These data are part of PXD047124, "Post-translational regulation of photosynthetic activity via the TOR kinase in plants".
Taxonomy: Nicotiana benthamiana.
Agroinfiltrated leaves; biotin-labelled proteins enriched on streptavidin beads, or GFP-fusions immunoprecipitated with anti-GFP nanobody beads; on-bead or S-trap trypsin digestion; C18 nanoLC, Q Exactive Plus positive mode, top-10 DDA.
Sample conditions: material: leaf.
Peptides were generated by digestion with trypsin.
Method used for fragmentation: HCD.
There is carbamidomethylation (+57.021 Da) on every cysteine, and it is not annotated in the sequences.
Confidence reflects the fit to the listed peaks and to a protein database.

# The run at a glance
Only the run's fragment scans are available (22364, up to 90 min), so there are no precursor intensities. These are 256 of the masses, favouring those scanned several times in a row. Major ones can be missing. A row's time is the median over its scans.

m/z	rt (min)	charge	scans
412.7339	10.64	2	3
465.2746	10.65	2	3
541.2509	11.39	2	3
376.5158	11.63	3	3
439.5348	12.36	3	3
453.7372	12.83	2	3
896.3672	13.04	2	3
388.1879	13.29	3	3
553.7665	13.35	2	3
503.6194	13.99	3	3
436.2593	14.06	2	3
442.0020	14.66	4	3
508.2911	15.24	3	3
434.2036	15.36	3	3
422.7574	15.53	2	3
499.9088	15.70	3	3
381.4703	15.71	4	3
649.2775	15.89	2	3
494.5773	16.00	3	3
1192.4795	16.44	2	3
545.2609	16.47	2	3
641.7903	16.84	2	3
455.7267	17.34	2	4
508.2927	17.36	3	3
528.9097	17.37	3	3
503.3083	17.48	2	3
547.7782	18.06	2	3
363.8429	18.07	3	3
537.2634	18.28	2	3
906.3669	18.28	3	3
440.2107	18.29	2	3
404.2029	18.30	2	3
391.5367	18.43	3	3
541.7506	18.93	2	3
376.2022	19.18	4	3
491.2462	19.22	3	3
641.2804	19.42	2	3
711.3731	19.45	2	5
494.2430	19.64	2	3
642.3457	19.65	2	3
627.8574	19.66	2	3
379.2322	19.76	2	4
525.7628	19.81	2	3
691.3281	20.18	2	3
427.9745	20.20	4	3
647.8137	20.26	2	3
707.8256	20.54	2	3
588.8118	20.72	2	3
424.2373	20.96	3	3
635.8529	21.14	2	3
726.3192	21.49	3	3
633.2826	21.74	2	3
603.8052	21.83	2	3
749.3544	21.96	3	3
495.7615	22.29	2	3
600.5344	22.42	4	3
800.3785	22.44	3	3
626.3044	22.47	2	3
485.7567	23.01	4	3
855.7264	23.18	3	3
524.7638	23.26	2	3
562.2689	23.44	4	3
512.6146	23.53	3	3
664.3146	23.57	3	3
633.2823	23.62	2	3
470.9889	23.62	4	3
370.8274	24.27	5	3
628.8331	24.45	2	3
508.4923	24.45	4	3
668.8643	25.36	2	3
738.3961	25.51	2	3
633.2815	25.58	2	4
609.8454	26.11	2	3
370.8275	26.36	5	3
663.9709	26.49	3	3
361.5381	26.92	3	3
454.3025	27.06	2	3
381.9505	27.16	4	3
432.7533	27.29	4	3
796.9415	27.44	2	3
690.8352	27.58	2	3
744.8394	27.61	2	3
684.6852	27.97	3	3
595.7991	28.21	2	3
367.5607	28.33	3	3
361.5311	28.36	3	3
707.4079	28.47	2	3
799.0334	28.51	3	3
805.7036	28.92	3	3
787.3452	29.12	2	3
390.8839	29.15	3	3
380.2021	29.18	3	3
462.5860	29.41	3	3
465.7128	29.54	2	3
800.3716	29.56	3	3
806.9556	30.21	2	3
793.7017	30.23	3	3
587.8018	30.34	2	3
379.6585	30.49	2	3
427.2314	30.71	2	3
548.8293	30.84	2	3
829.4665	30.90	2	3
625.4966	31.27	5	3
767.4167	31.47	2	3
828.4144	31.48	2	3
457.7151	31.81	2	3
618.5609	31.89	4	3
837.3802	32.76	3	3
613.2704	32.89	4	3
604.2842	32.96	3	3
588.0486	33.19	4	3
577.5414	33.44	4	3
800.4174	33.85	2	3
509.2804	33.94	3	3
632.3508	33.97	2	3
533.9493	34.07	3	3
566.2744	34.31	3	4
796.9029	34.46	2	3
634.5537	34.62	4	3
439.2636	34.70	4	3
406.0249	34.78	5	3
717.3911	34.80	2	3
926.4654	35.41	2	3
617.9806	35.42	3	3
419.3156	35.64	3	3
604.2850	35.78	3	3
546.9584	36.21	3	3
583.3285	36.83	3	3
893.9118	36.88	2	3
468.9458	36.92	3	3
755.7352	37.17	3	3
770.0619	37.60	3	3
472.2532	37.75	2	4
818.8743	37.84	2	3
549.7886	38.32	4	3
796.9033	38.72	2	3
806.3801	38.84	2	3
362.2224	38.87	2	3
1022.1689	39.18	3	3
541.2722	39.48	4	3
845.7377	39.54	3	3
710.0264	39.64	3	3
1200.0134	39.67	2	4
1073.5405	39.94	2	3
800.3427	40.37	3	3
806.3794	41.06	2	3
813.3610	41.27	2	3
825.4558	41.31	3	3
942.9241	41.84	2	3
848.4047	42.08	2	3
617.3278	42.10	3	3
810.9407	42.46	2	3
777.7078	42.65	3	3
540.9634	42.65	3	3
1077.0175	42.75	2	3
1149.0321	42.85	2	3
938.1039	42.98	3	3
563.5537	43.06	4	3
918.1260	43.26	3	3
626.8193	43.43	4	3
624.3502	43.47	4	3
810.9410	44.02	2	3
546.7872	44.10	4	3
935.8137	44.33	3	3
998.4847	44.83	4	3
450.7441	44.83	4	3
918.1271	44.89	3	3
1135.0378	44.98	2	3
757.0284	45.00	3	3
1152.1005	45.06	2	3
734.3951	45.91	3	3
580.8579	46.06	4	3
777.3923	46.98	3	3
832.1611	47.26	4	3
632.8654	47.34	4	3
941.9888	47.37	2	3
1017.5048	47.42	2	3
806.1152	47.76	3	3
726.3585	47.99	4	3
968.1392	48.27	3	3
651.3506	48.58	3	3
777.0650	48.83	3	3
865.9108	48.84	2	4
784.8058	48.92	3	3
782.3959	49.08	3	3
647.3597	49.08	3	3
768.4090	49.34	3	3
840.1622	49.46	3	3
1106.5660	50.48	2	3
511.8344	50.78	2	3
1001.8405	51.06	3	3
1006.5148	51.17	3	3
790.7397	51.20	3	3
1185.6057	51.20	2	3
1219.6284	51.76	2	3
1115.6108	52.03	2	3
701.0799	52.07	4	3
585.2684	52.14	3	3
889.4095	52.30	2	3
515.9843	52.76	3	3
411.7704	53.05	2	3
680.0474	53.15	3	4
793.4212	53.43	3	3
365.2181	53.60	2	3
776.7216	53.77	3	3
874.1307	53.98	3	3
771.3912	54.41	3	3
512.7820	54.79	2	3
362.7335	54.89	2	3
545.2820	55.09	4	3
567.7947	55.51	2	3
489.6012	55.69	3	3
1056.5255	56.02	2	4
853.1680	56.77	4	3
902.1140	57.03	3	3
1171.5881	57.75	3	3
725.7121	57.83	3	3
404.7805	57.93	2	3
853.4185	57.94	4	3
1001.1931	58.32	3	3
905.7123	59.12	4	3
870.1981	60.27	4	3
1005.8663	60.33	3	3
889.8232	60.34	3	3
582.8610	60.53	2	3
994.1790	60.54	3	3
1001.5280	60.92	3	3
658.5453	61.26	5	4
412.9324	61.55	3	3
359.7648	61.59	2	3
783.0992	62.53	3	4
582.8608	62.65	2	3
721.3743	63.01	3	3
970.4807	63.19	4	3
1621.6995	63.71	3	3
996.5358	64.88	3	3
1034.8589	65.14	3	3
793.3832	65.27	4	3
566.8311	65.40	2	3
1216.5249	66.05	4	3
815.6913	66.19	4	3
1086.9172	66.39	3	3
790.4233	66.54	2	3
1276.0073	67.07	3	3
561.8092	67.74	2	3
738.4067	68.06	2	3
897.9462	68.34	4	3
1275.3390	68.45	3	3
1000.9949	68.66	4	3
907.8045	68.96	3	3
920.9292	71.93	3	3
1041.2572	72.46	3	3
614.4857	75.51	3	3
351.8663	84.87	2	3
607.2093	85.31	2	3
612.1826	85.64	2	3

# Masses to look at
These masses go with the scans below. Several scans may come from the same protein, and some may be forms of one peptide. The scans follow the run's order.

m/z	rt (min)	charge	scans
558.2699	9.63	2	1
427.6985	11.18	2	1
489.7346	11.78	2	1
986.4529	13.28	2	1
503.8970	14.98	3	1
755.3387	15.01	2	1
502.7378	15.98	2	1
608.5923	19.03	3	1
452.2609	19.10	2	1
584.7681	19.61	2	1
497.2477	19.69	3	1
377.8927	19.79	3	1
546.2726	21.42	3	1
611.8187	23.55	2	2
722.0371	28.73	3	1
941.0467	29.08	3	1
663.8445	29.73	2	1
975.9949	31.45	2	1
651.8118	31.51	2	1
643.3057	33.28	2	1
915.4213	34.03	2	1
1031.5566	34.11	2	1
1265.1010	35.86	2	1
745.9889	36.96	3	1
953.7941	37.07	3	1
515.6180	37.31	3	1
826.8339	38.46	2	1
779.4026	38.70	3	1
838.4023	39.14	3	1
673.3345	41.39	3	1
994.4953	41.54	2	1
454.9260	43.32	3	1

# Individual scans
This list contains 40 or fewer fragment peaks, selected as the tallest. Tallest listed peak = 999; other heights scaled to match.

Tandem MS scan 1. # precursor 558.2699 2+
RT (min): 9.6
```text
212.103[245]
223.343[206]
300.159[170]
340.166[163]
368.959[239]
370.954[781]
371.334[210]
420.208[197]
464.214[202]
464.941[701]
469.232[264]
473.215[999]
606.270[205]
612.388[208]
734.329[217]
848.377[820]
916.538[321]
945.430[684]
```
Peptide: VAPNQADGSEK (high, 99%)
From: Histone H1-I-like isoform X1 (LOC104248804, A0A1U7YXH1, Nicotiana sylvestris)
Fragment ions:
- y9 2+, 473.215
- y8, 848.377
- y9, 945.430
- internal-PN, 212.103
- y7, 734.329
- y6, 606.270
- y9-H2O 2+, 464.214
- y4, 420.208

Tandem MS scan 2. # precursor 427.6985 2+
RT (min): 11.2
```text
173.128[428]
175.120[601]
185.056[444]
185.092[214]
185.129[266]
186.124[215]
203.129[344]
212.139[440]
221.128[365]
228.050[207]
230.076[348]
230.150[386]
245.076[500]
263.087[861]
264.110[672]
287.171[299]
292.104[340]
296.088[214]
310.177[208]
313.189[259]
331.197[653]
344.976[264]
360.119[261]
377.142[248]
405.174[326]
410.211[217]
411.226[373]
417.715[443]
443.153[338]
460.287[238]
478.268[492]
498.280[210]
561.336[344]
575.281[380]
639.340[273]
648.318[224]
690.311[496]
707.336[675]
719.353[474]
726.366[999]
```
Peptide: KTTFNDE (fairly high, 95%)
From: Nucleolin 1 isoform X2 (LOC104227888, A0A1U7WMP4, Nicotiana sylvestris)
Fragment ions:
- y2, 263.087
- b6, 707.336
- b3, 331.197
- y2-H2O, 245.076
- b6-NH3, 690.311
- b4, 478.268
- b2-H2O, 212.139
- b2, 230.150
- b5-NH3, 575.281
- b3-H2O, 313.189

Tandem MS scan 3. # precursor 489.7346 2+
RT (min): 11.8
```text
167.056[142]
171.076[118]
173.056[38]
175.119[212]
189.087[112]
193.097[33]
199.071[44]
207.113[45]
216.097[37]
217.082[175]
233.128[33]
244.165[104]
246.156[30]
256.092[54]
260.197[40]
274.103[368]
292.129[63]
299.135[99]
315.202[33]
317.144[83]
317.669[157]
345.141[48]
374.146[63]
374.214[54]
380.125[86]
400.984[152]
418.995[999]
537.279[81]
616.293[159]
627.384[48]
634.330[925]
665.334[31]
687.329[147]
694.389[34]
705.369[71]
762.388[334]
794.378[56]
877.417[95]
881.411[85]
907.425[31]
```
Peptide: TN(+0.98)GAPYQAR (high, 99%)
From: Protein decapping 5 isoform X1 (LOC104230931, A0A1U7WQD6, Nicotiana sylvestris)
Fragment ions:
- y5, 634.330
- b3, 274.103
- y7, 762.388
- y1, 175.119
- b2, 217.082
- y5 2+, 317.669
- a2, 189.087
- y8, 877.417
- a4, 317.144
- y4, 537.279
- y6, 705.369
- internal-YQ, 292.129
- y3, 374.214
- b3-H2O, 256.092
- b4, 345.141
- b2-H2O, 199.071
- internal-N(+0.98)G, 173.056
- y2, 246.156

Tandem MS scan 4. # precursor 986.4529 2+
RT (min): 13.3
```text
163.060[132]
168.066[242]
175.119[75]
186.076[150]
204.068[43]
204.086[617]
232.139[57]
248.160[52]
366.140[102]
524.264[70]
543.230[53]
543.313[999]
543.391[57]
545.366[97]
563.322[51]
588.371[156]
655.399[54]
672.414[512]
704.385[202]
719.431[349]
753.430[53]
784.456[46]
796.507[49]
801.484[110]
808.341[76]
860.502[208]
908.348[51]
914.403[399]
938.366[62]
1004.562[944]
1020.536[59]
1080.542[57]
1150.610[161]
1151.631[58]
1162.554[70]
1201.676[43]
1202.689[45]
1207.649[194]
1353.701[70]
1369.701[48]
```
Peptide: unassigned

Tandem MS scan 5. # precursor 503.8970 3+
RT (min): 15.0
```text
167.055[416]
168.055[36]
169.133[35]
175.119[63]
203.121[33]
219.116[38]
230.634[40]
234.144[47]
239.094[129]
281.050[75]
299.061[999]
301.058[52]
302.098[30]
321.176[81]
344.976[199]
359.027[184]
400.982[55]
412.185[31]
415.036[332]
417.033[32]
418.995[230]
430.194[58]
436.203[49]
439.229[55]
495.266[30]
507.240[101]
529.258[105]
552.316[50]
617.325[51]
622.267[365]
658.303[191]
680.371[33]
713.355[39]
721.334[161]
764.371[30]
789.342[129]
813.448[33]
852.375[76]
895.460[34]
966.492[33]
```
Peptide: KDADVEMVDADSSK (high, 99%)
From: Nucleolin 1 isoform X2 (LOC104227888, A0A1U7WMP4, Nicotiana sylvestris)
Fragment ions:
- y6, 622.267
- b6, 658.303
- y7, 721.334
- b7, 789.342
- b5, 529.258
- y5, 507.240
- y3, 321.176
- y8, 852.375
- b4, 430.194
- y4, 436.203
- y2, 234.144
- b4-H2O, 412.185
- internal-DAD, 302.098

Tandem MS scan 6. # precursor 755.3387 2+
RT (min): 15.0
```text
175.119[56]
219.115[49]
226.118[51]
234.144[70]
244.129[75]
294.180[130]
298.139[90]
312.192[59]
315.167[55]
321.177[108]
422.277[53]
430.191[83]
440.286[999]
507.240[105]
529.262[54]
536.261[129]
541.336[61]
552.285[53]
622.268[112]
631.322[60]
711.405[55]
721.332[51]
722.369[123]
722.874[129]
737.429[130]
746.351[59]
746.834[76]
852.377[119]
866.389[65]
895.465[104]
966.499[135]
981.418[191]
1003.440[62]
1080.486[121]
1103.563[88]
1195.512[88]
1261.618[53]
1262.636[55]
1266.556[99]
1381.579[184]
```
Same neutral mass as scan 5, in a different charge state and at about the same time. Recurring here: that scan's b4, b5, y2, y3, y5, y6, y7 and y8.
Peptide: KDADVEMVDADSSK (high, 99%)
From: Nucleolin 1 isoform X2 (LOC104227888, A0A1U7WMP4, Nicotiana sylvestris)
Fragment ions:
- y9, 981.418
- y13, 1381.579
- y10, 1080.486
- y8, 852.377
- y6, 622.268
- y3, 321.177
- y5, 507.240
- y12, 1266.556
- b3-NH3, 298.139
- y11, 1195.512
- b4, 430.191
- precursor-NH3 2+, 746.834
- b2, 244.129
- y2, 234.144
- b9, 1003.440
- b3, 315.167
- b5, 529.262
- y7, 721.332
- b2-H2O, 226.118

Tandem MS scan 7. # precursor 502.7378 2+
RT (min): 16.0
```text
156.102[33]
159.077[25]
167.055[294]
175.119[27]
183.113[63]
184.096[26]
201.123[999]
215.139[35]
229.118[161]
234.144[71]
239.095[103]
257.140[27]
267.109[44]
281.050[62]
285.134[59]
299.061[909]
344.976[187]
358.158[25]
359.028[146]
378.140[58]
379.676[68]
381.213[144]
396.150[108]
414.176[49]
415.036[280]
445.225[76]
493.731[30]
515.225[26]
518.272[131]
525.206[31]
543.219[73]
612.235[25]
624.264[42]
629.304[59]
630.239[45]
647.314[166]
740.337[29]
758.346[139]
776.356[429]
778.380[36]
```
Peptide: DLEEHFSK (high, 99%)
From: RNA-binding protein C25G10.01 (LOC107802385, A0AC58SZF4, Nicotiana tabacum)
Fragment ions:
- a2, 201.123
- y6, 776.356
- y5, 647.314
- b2, 229.118
- y3, 381.213
- y6-H2O, 758.346
- y4, 518.272
- internal-EEH, 396.150
- y7 2+, 445.225
- internal-EEHF, 543.219
- y2, 234.144
- y6-H2O 2+, 379.676
- internal-HF, 285.134
- y5-H2O, 629.304
- internal-EEH-H2O, 378.140
- internal-EHF, 414.176
- internal-EH, 267.109
- b5, 624.264
- precursor-H2O 2+, 493.731
- internal-HF-CO, 257.140
- b3, 358.158

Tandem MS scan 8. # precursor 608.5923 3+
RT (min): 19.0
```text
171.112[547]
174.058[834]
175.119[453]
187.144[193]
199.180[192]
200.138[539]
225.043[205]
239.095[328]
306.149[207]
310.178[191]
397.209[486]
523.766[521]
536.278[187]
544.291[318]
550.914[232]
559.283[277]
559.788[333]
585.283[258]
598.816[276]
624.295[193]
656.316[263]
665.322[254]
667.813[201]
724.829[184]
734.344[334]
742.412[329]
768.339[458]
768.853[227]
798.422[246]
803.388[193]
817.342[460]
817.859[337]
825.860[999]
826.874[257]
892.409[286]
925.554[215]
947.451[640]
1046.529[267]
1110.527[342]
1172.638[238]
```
Peptide: (+42.01)-MDSNSHYEGNHISYK (high, 99%)
From: Protein PHLOEM PROTEIN 2-LIKE A9-like (LOC104229409, A0A1U7X1J8, Nicotiana sylvestris)
Fragment ions:
- y14 2+, 825.860
- b1, 174.058
- y8, 947.451
- y3, 397.209
- y14-NH3 2+, 817.342
- y13 2+, 768.339
- y9, 1110.527
- y14 3+, 550.914
- y11 2+, 667.813
- y10 2+, 624.295
- y2, 310.178
- y12 2+, 724.829

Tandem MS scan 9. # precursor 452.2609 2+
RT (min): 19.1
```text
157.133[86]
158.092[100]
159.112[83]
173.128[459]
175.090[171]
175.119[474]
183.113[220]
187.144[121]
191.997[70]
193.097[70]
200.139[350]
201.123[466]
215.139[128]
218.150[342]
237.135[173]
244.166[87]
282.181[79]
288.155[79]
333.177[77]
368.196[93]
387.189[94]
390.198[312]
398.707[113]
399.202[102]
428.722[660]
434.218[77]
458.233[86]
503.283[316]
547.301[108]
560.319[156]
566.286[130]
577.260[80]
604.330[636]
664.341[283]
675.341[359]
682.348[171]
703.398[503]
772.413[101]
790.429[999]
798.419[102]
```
Peptide: ISVTLGDAK (high, 99%)
From: Lipoxygenase homology domain-containing protein 1-like (LOC104242300, A0A1U7XUE2, Nicotiana sylvestris)
Fragment ions:
- y8, 790.429
- y6, 604.330
- y7, 703.398
- b2, 201.123
- a2, 173.128
- y2-H2O, 200.139
- y2, 218.150
- y5, 503.283
- y4, 390.198
- b2-H2O, 183.113
- internal-TL, 215.139
- internal-TL-CO, 187.144
- y8-H2O, 772.413
- internal-TLGD, 387.189
- internal-SVT, 288.155
- b3-H2O, 282.181
- y3, 333.177

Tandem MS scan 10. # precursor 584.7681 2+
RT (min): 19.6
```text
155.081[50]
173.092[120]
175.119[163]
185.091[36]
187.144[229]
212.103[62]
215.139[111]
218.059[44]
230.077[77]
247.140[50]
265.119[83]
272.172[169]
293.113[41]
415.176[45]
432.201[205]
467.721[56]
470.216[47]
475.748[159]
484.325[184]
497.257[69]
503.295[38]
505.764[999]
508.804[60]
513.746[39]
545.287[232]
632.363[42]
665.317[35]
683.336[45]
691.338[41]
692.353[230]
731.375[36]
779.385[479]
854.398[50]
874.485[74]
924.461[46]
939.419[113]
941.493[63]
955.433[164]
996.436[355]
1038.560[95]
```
Peptide: ATGCSFICPR (high, 99%)
From: Nb cell deth marker (cdm, D4IHB9, Nicotiana benthamiana)
Fragment ions:
- y6, 779.385
- y8, 996.436
- y4, 545.287
- y5, 692.353
- y3, 432.201
- y2, 272.172
- y1, 175.119
- b2, 173.092
- y7, 939.419
- b3-H2O, 212.103
- b2-H2O, 155.081
- y7 2+, 470.216
- y3-NH3, 415.176
- internal-GC, 218.059

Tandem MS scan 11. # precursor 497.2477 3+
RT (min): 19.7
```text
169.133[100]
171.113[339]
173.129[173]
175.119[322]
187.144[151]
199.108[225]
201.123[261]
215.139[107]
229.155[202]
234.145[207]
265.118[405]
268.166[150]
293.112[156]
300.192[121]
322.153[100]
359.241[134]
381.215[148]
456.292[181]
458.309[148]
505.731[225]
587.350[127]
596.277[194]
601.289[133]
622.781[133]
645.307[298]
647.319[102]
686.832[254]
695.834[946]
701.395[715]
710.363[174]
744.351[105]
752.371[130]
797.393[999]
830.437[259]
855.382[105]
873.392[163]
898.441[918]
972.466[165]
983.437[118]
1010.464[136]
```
Relative to scan 7, the neutral mass is about 485.26 Da heavier. Recurring here: that scan's y2, y3 and y5.
Peptide: VTERDLEEHFSK (high, 99%)
From: RNA-binding protein C25G10.01 (LOC107802385, A0AC58SZF4, Nicotiana tabacum)
Fragment ions:
- y11 2+, 695.834
- y10 2+, 645.307
- b2, 201.123
- y11-H2O 2+, 686.832
- y2, 234.145
- a2, 173.129
- b8, 972.466
- y3, 381.215
- b5, 601.289
- y5, 647.319

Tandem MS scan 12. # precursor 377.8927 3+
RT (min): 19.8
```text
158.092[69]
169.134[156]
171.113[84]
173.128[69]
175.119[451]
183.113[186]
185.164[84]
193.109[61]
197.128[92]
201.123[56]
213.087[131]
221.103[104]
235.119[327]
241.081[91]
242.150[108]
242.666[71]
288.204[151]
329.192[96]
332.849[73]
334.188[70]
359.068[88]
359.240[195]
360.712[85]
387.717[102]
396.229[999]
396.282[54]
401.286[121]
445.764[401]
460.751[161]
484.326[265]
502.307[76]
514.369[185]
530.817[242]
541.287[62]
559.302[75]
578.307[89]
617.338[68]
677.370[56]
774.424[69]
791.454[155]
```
Peptide: AGIVPVTYRR (high, 99%)
From: Expansin (LOC104210267, A0A1U7UMM4, Nicotiana sylvestris)
Fragment ions:
- y6 2+, 396.229
- y1, 175.119
- y7 2+, 445.764
- y9 2+, 530.817
- internal-VT-H2O, 183.113
- internal-VP-CO, 169.134
- y6, 791.454
- b3, 242.150
- y6-NH3 2+, 387.717
- internal-VP, 197.128
- y4-NH3, 578.307
- internal-GI, 171.113
- y8 2+, 502.307
- y6-NH3, 774.424
- internal-VT-CO, 173.128
- y1-NH3, 158.092
- internal-PVTYR, 617.338
- y5-NH3, 677.370
- internal-VT, 201.123

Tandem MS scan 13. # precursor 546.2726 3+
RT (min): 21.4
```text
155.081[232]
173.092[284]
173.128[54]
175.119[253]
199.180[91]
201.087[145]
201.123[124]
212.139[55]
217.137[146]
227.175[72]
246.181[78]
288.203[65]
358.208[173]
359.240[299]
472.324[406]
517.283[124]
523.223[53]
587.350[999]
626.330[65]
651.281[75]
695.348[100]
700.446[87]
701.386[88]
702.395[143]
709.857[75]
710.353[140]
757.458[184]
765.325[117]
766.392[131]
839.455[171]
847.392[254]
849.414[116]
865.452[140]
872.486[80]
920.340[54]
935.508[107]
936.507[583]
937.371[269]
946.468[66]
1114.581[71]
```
Peptide: AEQGHGANN(+0.98)GIDIAIR (high, 99%)
From: Ascorbate peroxidase (APX, Q42941, Nicotiana tabacum)
Fragment ions:
- y5, 587.350
- y4, 472.324
- y3, 359.240
- a2, 173.092
- b10, 937.371
- y1, 175.119
- y7, 757.458
- b2, 201.087
- y14-NH3 2+, 710.353
- b8, 765.325
- y6, 700.446
- y8, 872.486
- b7, 651.281
- y14-H2O 2+, 709.857
- y11, 1114.581
- y2, 288.203
- y12 2+, 626.330
- b10-NH3, 920.340
- b5, 523.223

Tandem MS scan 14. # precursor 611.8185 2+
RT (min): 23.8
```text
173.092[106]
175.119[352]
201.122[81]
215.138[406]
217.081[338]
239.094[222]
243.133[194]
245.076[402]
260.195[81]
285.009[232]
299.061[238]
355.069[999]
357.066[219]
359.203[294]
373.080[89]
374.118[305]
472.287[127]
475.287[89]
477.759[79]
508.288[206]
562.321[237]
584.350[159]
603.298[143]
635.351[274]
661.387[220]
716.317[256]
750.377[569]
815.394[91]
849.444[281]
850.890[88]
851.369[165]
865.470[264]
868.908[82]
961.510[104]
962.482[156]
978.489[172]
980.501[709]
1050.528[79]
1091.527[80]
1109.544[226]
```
Peptide: IEDGFVSTGGIK (high, 99%)
From: Nb cell deth marker (cdm, D4IHB9, Nicotiana benthamiana)
Fragment ions:
- y10, 980.501
- a2, 215.138
- y9, 865.470
- y6, 562.321
- y11, 1109.544
- y7, 661.387
- b2, 243.133
- y10-H2O, 962.482
- precursor-NH3 2+, 603.298
- y5, 475.287
- y2, 260.195
- y11-H2O, 1091.527
Probably mixed in: DEEVDYLPSR [z=2] - y1 175.119, b2 245.076, y3 359.203, b3 374.118, y4 472.287, y5 635.351, y6 750.377, y7 849.444, y8 978.489

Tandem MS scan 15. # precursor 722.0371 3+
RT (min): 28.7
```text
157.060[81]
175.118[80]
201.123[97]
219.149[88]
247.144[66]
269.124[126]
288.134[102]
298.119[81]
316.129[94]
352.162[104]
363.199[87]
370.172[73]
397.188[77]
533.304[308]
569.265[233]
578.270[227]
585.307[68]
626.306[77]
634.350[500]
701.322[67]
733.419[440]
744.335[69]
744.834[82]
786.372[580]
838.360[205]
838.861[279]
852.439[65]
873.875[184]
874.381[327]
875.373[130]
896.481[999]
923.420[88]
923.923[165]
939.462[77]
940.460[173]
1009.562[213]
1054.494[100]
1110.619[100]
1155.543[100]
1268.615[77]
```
Peptide: GREEISNPGNTLYVTGLSTR (high, 99%)
From: RNA-binding protein C25G10.01 (LOC107802385, A0AC58SZF4, Nicotiana tabacum)
Fragment ions:
- y8, 896.481
- b7, 786.372
- y6, 634.350
- y7, 733.419
- y5, 533.304
- b11-H2O 2+, 569.265
- b11 2+, 578.270
- y9, 1009.562
- b9, 940.460
- internal-NPG, 269.124
- b10, 1054.494
- b11, 1155.543
- y10, 1110.619
- internal-IS, 201.123
- b9-NH3, 923.420
- y3, 363.199
- y1, 175.118
- b12-NH3 2+, 626.306
- b12, 1268.615
- internal-PGNT, 370.172
- b5, 585.307

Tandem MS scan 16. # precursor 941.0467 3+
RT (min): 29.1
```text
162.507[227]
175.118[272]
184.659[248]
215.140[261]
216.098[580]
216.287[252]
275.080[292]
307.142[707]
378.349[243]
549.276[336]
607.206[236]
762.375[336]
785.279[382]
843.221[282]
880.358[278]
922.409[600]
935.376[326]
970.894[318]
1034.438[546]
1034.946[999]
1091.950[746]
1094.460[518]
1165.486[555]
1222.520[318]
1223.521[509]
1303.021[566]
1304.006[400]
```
Peptide: TNCN(+0.98)FDGAGRGWCQTGDCGGVLECK at M+1 (medium, 80%) / TNCNFDGAGRGWCQTGDCGGVLECK at M+2 (very low, 5%) / other (very low, 15%)
The extra dalton could be deamidation or an isotope peak.
From: Osmotin-like protein (OLPA, P25871, Nicotiana tabacum)
Fragment ions, taking the likeliest candidate:
- y19 2+ isotope, 1034.946
- y20 2+, 1091.950
- y2, 307.142
- y8, 922.409
- b2, 216.098
- y23 2+, 1303.021
- y21 2+, 1165.486
- y19 2+, 1034.438
- y10, 1094.460
- y7, 762.375
- y4, 549.276
- internal-NC, 275.080

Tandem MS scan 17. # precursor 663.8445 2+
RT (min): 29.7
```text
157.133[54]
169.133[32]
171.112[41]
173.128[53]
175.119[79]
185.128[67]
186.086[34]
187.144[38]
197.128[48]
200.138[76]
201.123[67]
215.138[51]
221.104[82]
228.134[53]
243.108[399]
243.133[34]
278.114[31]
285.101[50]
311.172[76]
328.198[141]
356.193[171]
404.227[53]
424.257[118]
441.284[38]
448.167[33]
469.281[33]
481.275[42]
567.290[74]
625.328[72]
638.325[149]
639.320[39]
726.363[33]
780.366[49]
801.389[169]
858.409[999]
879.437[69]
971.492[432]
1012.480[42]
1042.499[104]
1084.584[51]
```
Peptide: GANLLGYAYGTAR (high, 99%)
From: Subtilisin-like protease (LOC104236855, A0A1U7XRS2, Nicotiana sylvestris)
Fragment ions:
- y8, 858.409
- y9, 971.492
- b3, 243.108
- b4, 356.193
- y7, 801.389
- y6, 638.325
- a4, 328.198
- y1, 175.119
- internal-NL-CO, 200.138
- y5, 567.290
- internal-NL, 228.134
- y4, 404.227
- y10, 1084.584
- internal-LG, 171.112
- a5, 441.284
- internal-AN, 186.086
- b5, 469.281

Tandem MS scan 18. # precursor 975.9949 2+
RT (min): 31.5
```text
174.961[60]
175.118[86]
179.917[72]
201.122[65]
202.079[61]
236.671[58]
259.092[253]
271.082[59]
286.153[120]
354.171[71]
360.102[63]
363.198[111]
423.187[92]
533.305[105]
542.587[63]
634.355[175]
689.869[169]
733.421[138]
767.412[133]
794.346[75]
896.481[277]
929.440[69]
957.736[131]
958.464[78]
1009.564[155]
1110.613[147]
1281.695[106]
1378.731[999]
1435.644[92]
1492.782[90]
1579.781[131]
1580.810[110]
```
Relative to scan 15, the neutral mass is about 213.11 Da lighter. Recurring here: scan 15's y1, y3, y5, y6, y7, y8, y9 and y10.
Peptide: EEISNPGNTLYVTGLSTR (high, 99%)
From: RNA-binding protein C25G10.01 (LOC107802385, A0AC58SZF4, Nicotiana tabacum)
Fragment ions:
- y13, 1378.731
- y8, 896.481
- b2, 259.092
- y6, 634.355
- y13 2+, 689.869
- y9, 1009.564
- y10, 1110.613
- y7, 733.421
- y3, 363.198
- y12, 1281.695
- y5, 533.305
- y14, 1492.782
- y1, 175.118
- b3-H2O, 354.171
- internal-IS, 201.122

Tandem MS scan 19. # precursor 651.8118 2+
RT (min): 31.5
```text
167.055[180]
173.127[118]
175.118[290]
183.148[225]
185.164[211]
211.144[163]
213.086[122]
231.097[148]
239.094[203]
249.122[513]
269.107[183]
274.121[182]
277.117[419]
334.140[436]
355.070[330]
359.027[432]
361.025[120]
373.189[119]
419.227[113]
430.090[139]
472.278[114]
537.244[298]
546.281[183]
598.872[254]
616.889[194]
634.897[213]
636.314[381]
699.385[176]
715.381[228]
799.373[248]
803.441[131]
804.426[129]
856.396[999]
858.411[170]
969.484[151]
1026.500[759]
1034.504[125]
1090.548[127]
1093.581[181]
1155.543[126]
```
Peptide: FEGLGYVMSGSR (high, 99%)
From: NKAP-like protein (LOC104221330, A0A1U7W7P4, Nicotiana sylvestris)
Fragment ions:
- y8, 856.396
- y10, 1026.500
- a2, 249.122
- b3, 334.140
- b2, 277.117
- y6, 636.314
- y5, 537.244
- y1, 175.118
- y7, 799.373
- y9, 969.484
- y11, 1155.543

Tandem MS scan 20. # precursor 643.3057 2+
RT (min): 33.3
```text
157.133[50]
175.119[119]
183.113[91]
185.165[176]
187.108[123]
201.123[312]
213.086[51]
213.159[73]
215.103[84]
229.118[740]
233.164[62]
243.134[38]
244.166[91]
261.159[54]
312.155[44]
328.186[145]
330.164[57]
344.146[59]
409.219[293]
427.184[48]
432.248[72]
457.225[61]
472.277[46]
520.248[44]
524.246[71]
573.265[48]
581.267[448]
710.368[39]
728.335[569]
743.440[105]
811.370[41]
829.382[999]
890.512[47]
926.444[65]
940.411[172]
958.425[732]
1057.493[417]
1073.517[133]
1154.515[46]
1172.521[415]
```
Peptide: IDVETFGDFSR (high, 99%)
From: Protein decapping 5 isoform X1 (LOC104230931, A0A1U7WQD6, Nicotiana sylvestris)
Fragment ions:
- y7, 829.382
- b2, 229.118
- y8, 958.425
- y6, 728.335
- y5, 581.267
- y9, 1057.493
- y10, 1172.521
- a2, 201.123
- y3, 409.219
- y8-H2O, 940.411
- b3, 328.186
- internal-DV-CO, 187.108
- y1, 175.119
- internal-DV, 215.103
- y4, 524.246
- b4, 457.225
- internal-DVE, 344.146
- internal-VET, 330.164
- y10-H2O, 1154.515
- internal-VET-H2O, 312.155
- y9-H2O 2+, 520.248
- y7-H2O, 811.370

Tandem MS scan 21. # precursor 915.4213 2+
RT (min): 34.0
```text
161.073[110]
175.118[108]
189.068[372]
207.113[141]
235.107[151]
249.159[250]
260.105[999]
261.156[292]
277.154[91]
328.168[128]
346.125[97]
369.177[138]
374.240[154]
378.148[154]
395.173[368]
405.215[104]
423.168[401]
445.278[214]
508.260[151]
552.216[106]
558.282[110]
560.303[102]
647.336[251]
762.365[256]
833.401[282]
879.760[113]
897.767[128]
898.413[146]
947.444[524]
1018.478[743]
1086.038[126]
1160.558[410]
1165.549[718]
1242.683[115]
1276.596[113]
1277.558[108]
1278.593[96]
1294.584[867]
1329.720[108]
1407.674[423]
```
Peptide: no confident match

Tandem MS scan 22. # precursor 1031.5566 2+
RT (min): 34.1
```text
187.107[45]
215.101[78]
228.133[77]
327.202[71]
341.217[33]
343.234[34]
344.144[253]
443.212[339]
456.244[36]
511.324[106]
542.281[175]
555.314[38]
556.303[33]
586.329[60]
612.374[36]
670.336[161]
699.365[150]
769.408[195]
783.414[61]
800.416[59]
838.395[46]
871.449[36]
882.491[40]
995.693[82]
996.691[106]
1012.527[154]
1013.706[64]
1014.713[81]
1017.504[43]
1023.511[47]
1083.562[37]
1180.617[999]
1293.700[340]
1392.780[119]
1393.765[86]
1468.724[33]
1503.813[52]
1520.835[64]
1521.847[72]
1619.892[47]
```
Peptide: DVEVVQVLPAPSSETPAPVK (high, 99%)
From: Protein decapping 5 isoform X1 (LOC104230931, A0A1U7WQD6, Nicotiana sylvestris)
Fragment ions:
- y12, 1180.617
- y13, 1293.700
- b4, 443.212
- b3, 344.144
- b7, 769.408
- b5, 542.281
- b6, 670.336
- y10, 1012.527
- y14, 1392.780
- y5, 511.324
- b2, 215.101
- internal-VQ, 228.133
- y15 isotope, 1521.847
- internal-VVQ, 327.202
- y15, 1520.835
- y15-NH3, 1503.813
- y16, 1619.892
- a2, 187.107
- b8, 882.491
- y11, 1083.562
- y6, 612.374
- internal-EVVQ, 456.244
- y3, 343.234
- internal-QVL, 341.217

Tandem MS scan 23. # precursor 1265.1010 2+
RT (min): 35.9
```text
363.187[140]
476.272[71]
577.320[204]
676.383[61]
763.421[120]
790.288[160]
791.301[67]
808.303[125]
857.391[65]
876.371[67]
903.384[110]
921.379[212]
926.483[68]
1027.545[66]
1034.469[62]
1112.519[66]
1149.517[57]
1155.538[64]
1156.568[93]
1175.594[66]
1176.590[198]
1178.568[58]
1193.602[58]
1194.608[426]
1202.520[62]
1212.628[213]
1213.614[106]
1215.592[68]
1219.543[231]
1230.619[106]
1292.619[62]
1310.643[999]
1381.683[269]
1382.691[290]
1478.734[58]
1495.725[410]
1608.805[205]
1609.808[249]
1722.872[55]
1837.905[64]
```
Peptide: ISM(+15.99)SEEDLLNAPGETYSVTLSEK (high, 99%)
From: a variant or close relative of Plastocyanin B'/B'' (P35477, Nicotiana tabacum)
Fragment ions:
- y12, 1310.643
- y14, 1495.725
- y13 isotope, 1382.691
- y13, 1381.683
- y15 isotope, 1609.808
- b11, 1219.543
- b8, 921.379
- y15, 1608.805
- y5, 577.320
- b7-H2O, 790.288
- y3, 363.187
- b7, 808.303
- y7, 763.421
- b8-H2O, 903.384
- y11, 1213.614
- y10, 1156.568
- y4, 476.272
- y8, 926.483
- y9, 1027.545
- b8-CH4SO, 857.391
- b11-NH3, 1202.520
- b9, 1034.469
- y12-H2O, 1292.619
- y6, 676.383

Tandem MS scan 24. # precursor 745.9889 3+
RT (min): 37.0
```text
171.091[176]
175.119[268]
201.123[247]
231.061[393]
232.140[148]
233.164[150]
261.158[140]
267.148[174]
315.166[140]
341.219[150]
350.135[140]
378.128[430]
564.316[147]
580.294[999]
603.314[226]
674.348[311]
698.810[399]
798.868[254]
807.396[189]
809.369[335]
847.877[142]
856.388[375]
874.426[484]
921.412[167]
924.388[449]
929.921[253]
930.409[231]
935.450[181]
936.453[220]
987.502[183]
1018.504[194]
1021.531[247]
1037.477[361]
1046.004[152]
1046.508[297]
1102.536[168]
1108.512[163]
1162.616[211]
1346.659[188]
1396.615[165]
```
Peptide: DDFFDSLSSNALDNDPNHGR (high, 99%)
From: Protein decapping 5 isoform X1 (LOC104230931, A0A1U7WQD6, Nicotiana sylvestris)
Fragment ions:
- y5, 580.294
- y8, 924.388
- b3, 378.128
- y13 2+, 698.810
- b2, 231.061
- y16 2+, 856.388
- y9, 1037.477
- y7, 809.369
- y1, 175.119
- y15 2+, 798.868
- y17 2+, 929.921
- internal-SL, 201.123
- y17-NH3 2+, 921.412
- y13, 1396.615
- y10, 1108.512
- y2, 232.140
- y16-NH3 2+, 847.877
- a3, 350.135

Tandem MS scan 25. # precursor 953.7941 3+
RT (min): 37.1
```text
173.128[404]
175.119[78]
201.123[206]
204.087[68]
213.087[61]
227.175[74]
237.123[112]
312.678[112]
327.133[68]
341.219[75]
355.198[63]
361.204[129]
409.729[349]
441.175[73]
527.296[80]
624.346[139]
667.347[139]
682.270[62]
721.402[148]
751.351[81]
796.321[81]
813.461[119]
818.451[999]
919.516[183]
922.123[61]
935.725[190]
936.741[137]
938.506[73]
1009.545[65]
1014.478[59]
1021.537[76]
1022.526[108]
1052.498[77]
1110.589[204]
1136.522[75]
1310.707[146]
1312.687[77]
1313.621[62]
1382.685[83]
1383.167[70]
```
Peptide: IINPNDPEENPDMFSNLTPPPPAPSR (fairly high, 90%)
From: RPM1-interacting protein 4 (RIN4, A0A1P8SF00, Nicotiana benthamiana)
Fragment ions:
- y8, 818.451
- y8 2+, 409.729
- y9, 919.516
- y7, 721.402
- b6, 667.347
- y6, 624.346
- y7 2+, 361.204
- y6 2+, 312.678
- y5, 527.296
- y1, 175.119
- b10, 1136.522
- b3, 341.219
- b2, 227.175
- internal-NPND, 441.175
- internal-PND, 327.133
- internal-PNDPEE, 682.270
- internal-DP, 213.087

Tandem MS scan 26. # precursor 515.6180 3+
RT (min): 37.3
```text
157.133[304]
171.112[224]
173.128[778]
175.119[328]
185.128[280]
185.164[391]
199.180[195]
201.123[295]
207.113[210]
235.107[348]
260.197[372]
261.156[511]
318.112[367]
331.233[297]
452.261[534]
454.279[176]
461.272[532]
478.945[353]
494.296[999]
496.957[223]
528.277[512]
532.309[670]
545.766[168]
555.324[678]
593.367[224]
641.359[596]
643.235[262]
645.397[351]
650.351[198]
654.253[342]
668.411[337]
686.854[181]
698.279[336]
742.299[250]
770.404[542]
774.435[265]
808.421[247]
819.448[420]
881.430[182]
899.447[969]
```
Peptide: ERELLEELASLNK at M+1 (high, 99%)
From: Chaperone protein DnaJ (LOC107828423, A0A1S4DCN5, Nicotiana tabacum)
Fragment ions:
- b7, 899.447
- y5, 532.309
- b5, 641.359
- b6, 770.404
- y4, 461.272
- b4, 528.277
- y2, 261.156
- y6, 645.397
- y7, 774.435
- b7-H2O, 881.430

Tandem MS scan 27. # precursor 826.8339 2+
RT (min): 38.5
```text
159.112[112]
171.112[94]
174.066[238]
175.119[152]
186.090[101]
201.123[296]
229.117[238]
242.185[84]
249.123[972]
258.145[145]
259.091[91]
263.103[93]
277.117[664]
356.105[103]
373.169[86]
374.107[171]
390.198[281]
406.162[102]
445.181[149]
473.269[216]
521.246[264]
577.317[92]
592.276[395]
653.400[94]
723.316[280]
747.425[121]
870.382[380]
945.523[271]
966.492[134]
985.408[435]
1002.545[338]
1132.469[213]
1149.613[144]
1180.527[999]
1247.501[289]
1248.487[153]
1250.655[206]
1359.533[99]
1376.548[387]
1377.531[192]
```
Peptide: FEEDFDFMAMNEK (high, 99%)
From: Protein decapping 5 isoform X1 (LOC104230931, A0A1U7WQD6, Nicotiana sylvestris)
Fragment ions:
- a2, 249.123
- b2, 277.117
- y8, 985.408
- y5, 592.276
- y11, 1376.548
- y7, 870.382
- y10, 1247.501
- y3, 390.198
- y6, 723.316
- y9, 1132.469
- y2-H2O, 258.145
- b3, 406.162
- y11-NH3, 1359.533
- internal-DF, 263.103
- internal-EE, 259.091
- y3-NH3, 373.169
Probably mixed in: VETGVLKPGM(+15.99)VVTFGPTGLTTEVK [z=3] - b2 229.117, y5 577.317, y7 747.425, y9 945.523, y10 1002.545, y11 1149.613, y12 1250.655

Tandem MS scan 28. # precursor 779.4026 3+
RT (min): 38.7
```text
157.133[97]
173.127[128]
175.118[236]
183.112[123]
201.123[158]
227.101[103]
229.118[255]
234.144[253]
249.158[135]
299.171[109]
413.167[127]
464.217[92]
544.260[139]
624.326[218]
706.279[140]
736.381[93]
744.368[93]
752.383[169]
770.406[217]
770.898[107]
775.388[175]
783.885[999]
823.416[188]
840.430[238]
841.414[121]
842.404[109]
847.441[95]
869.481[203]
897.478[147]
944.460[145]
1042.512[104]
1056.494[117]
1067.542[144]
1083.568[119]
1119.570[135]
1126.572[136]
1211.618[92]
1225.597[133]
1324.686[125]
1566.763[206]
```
Peptide: LDESVLIPEEQFLAQHSGPAR (high, 99%)
From: Probable splicing factor 3A subunit 1 (LOC104221311, A0A1U7VW89, Nicotiana sylvestris)
Fragment ions:
- y14 2+, 783.885
- b2, 229.118
- y15 2+, 840.430
- y1, 175.118
- y6, 624.326
- y14, 1566.763
- y8, 823.416
- y7, 752.383
- a2, 201.123
- b5, 544.260
- y10, 1083.568
- internal-PE, 227.101
- y11, 1211.618

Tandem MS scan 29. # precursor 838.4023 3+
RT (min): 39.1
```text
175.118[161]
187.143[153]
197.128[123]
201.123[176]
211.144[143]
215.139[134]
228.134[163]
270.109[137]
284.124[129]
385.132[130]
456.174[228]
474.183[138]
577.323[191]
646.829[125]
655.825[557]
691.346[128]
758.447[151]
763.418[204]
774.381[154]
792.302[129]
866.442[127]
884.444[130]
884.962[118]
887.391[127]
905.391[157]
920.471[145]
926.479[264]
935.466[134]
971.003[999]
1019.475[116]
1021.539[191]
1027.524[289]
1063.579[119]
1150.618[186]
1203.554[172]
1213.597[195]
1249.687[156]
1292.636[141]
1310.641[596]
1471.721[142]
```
Relative to scan 23, this peptide measures about 16.00 Da lighter. The peaks in common include scan 23's y5, y7, y8, y9, y11 and y12. Shifted by that mass: scan 23's b7 to 792.302, b8 to 905.391, b11 to 1203.554.
Peptide: ISMSEEDLLNAPGETYSVTLSEK (fairly high, 90%)
From: a variant or close relative of Plastocyanin B'/B'' (P35477, Nicotiana tabacum)
Fragment ions:
- y12, 1310.641
- y12 2+, 655.825
- y9, 1027.524
- y8, 926.479
- y7, 763.418
- y11, 1213.597
- y5, 577.323
- b2, 201.123
- b11, 1203.554
- internal-LN, 228.134
- b8, 905.391
- internal-TL-CO, 187.143
- y12-H2O, 1292.636
- internal-TL, 215.139
- internal-PGE, 284.124
- b7, 792.302
- y13 2+, 691.346
- b8-H2O, 887.391
- y12-H2O 2+, 646.829
- internal-TL-H2O, 197.128

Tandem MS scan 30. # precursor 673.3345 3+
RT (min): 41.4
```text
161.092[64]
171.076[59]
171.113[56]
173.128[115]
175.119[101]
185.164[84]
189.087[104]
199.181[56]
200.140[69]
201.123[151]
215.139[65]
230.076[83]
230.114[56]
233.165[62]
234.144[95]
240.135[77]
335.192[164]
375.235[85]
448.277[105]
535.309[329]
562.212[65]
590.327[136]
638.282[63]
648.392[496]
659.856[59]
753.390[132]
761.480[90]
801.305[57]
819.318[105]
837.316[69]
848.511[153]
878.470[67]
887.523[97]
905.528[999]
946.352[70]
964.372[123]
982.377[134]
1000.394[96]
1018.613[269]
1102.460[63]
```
Peptide: STSGGSSADSYIGSLISLTSK (high, 99%)
From: a variant or close relative of Protein decapping 5 isoform X1 (LOC104230931, A0A1U7WQD6, Nicotiana sylvestris)
Fragment ions:
- y9, 905.528
- y6, 648.392
- y5, 535.309
- y10, 1018.613
- y3, 335.192
- y8, 848.511
- internal-SL, 201.123
- b11-H2O, 982.377
- internal-SL-CO, 173.128
- b10-H2O, 819.318
- y4, 448.277
- b2, 189.087
- y9-H2O, 887.523
- b11, 1000.394
- y2, 234.144
- y7, 761.480
- b10, 837.316
- internal-LT, 215.139
- a2, 161.092
- b2-H2O, 171.076
- internal-IG, 171.113

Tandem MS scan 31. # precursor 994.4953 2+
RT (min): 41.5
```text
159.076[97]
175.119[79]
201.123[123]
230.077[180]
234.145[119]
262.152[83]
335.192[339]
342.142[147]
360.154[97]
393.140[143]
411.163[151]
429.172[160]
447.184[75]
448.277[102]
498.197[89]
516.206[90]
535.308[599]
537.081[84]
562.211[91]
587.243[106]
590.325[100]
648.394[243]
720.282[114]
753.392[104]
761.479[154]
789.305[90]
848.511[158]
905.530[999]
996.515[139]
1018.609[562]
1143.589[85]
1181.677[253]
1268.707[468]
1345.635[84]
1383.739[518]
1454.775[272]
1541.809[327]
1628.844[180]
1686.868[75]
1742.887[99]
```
Peptide: SASGGSSADSYIGSLISLTSK (high, 99%)
From: Protein decapping 5 isoform X1 (LOC104230931, A0A1U7WQD6, Nicotiana sylvestris)
Fragment ions:
- y9, 905.530
- y5, 535.308
- y10, 1018.609
- y13, 1383.739
- y12, 1268.707
- y3, 335.192
- y15, 1541.809
- y14, 1454.775
- y11, 1181.677
- y6, 648.394
- y16, 1628.844
- b6-H2O, 429.172
- y8, 848.511
- y7, 761.479
- b5-H2O, 342.142
- internal-SL, 201.123
- y2, 234.145
- b9, 720.282
- b8-H2O, 587.243
- y4, 448.277
- y18, 1742.887
- b2, 159.076
- b5, 360.154
- b7-H2O, 516.206
- b10-H2O, 789.305
- b6, 447.184

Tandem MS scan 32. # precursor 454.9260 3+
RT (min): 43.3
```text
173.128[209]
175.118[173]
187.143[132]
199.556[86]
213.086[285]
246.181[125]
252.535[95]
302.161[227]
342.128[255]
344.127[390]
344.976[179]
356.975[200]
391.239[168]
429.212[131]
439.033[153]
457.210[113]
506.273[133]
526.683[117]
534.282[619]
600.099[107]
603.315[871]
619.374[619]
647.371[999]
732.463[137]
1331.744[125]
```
Peptide: VRFMIIPDMLK (high, 99%)
From: Small nuclear ribonucleoprotein Sm D3 (LOC104215804, A0A1U7VCC2, Nicotiana sylvestris)
Fragment ions:
- b5, 647.371
- y5, 603.315
- b4, 534.282
- a5, 619.374
- internal-PDM, 344.127
- internal-PD, 213.086
- y5 2+, 302.161
- y3, 391.239
- y4, 506.273
- internal-IPDM, 457.210

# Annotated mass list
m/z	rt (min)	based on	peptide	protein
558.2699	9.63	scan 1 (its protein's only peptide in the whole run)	VAPNQADGSEK	Histone H1-I-like isoform X1 (A0A1U7YXH1) (rests on one peptide)
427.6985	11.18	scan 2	KTTFNDE	Nucleolin 1 isoform X2 (A0A1U7WMP4)
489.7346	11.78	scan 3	TN(+0.98)GAPYQAR	Protein decapping 5 isoform X1 (A0A1U7WQD6)
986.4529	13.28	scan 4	no label	-
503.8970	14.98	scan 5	KDADVEMVDADSSK	Nucleolin 1 isoform X2 (A0A1U7WMP4)
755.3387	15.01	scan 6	KDADVEMVDADSSK	Nucleolin 1 isoform X2 (A0A1U7WMP4)
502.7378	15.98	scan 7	DLEEHFSK	RNA-binding protein C25G10.01 (A0AC58SZF4)
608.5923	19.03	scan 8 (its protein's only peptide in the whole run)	(+42.01)-MDSNSHYEGNHISYK	Protein PHLOEM PROTEIN 2-LIKE A9-like (A0A1U7X1J8) (rests on one peptide)
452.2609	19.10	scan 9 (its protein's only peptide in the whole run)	ISVTLGDAK	Lipoxygenase homology domain-containing protein 1-like (A0A1U7XUE2) (rests on one peptide)
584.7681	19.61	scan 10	ATGCSFICPR	cdm
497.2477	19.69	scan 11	VTERDLEEHFSK	RNA-binding protein C25G10.01 (A0AC58SZF4)
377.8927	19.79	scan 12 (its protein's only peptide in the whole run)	AGIVPVTYRR	Expansin (A0A1U7UMM4) (rests on one peptide)
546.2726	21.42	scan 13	AEQGHGANN(+0.98)GIDIAIR	APX
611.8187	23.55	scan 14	IEDGFVSTGGIK	cdm
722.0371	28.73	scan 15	GREEISNPGNTLYVTGLSTR	RNA-binding protein C25G10.01 (A0AC58SZF4)
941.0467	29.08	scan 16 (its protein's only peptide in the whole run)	TNCN(+0.98)FDGAGRGWCQTGDCGGVLECK at M+1 (uncertain)	OLPA (rests on one peptide)
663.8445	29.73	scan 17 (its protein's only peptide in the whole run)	GANLLGYAYGTAR	Subtilisin-like protease (A0A1U7XRS2) (rests on one peptide)
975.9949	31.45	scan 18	EEISNPGNTLYVTGLSTR	RNA-binding protein C25G10.01 (A0AC58SZF4)
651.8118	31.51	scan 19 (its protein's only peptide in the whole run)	FEGLGYVMSGSR	NKAP-like protein (A0A1U7W7P4) (rests on one peptide)
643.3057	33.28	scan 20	IDVETFGDFSR	Protein decapping 5 isoform X1 (A0A1U7WQD6)
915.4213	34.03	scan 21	no label	-
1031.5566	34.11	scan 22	DVEVVQVLPAPSSETPAPVK	Protein decapping 5 isoform X1 (A0A1U7WQD6)
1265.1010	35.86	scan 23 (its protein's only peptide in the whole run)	ISM(+15.99)SEEDLLNAPGETYSVTLSEK	a variant or close relative of Plastocyanin B'/B'' (P35477) (rests on one peptide)
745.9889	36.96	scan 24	DDFFDSLSSNALDNDPNHGR	Protein decapping 5 isoform X1 (A0A1U7WQD6)
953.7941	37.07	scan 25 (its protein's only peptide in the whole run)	IINPNDPEENPDMFSNLTPPPPAPSR	RIN4 (rests on one peptide)
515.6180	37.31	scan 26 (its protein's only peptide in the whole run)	ERELLEELASLNK at M+1	Chaperone protein DnaJ (A0A1S4DCN5) (rests on one peptide)
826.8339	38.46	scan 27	FEEDFDFMAMNEK	Protein decapping 5 isoform X1 (A0A1U7WQD6)
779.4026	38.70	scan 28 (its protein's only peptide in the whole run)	LDESVLIPEEQFLAQHSGPAR	Probable splicing factor 3A subunit 1 (A0A1U7VW89) (rests on one peptide)
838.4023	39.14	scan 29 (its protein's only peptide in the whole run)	ISMSEEDLLNAPGETYSVTLSEK	a variant or close relative of Plastocyanin B'/B'' (P35477) (rests on one peptide)
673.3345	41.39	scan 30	STSGGSSADSYIGSLISLTSK	a variant or close relative of Protein decapping 5 isoform X1 (A0A1U7WQD6)
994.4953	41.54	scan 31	SASGGSSADSYIGSLISLTSK	Protein decapping 5 isoform X1 (A0A1U7WQD6)
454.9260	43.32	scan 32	VRFMIIPDMLK	Small nuclear ribonucleoprotein Sm D3 (A0A1U7VCC2)

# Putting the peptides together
- Scans 2, 5 and 6: 2 peptides of Nucleolin 1 isoform X2 (LOC104227888, A0A1U7WMP4, Nicotiana sylvestris). These scans cover residues 334-347 and 621-627 of its 627 residues.
- Scans 3, 20, 22, 24, 27, 30 and 31: 7 peptides of Protein decapping 5 isoform X1 (LOC104230931, A0A1U7WQD6, Nicotiana sylvestris) or of its close relatives.
- Scans 7, 11, 15 and 18: 4 peptides of RNA-binding protein C25G10.01 (LOC107802385, A0AC58SZF4, Nicotiana tabacum). These scans cover residues 46-77 of its 215 residues.
- Scans 10 and 14: 2 peptides of Nb cell deth marker (cdm, D4IHB9, Nicotiana benthamiana). These scans cover residues 120-131 and 160-169 of its 201 residues.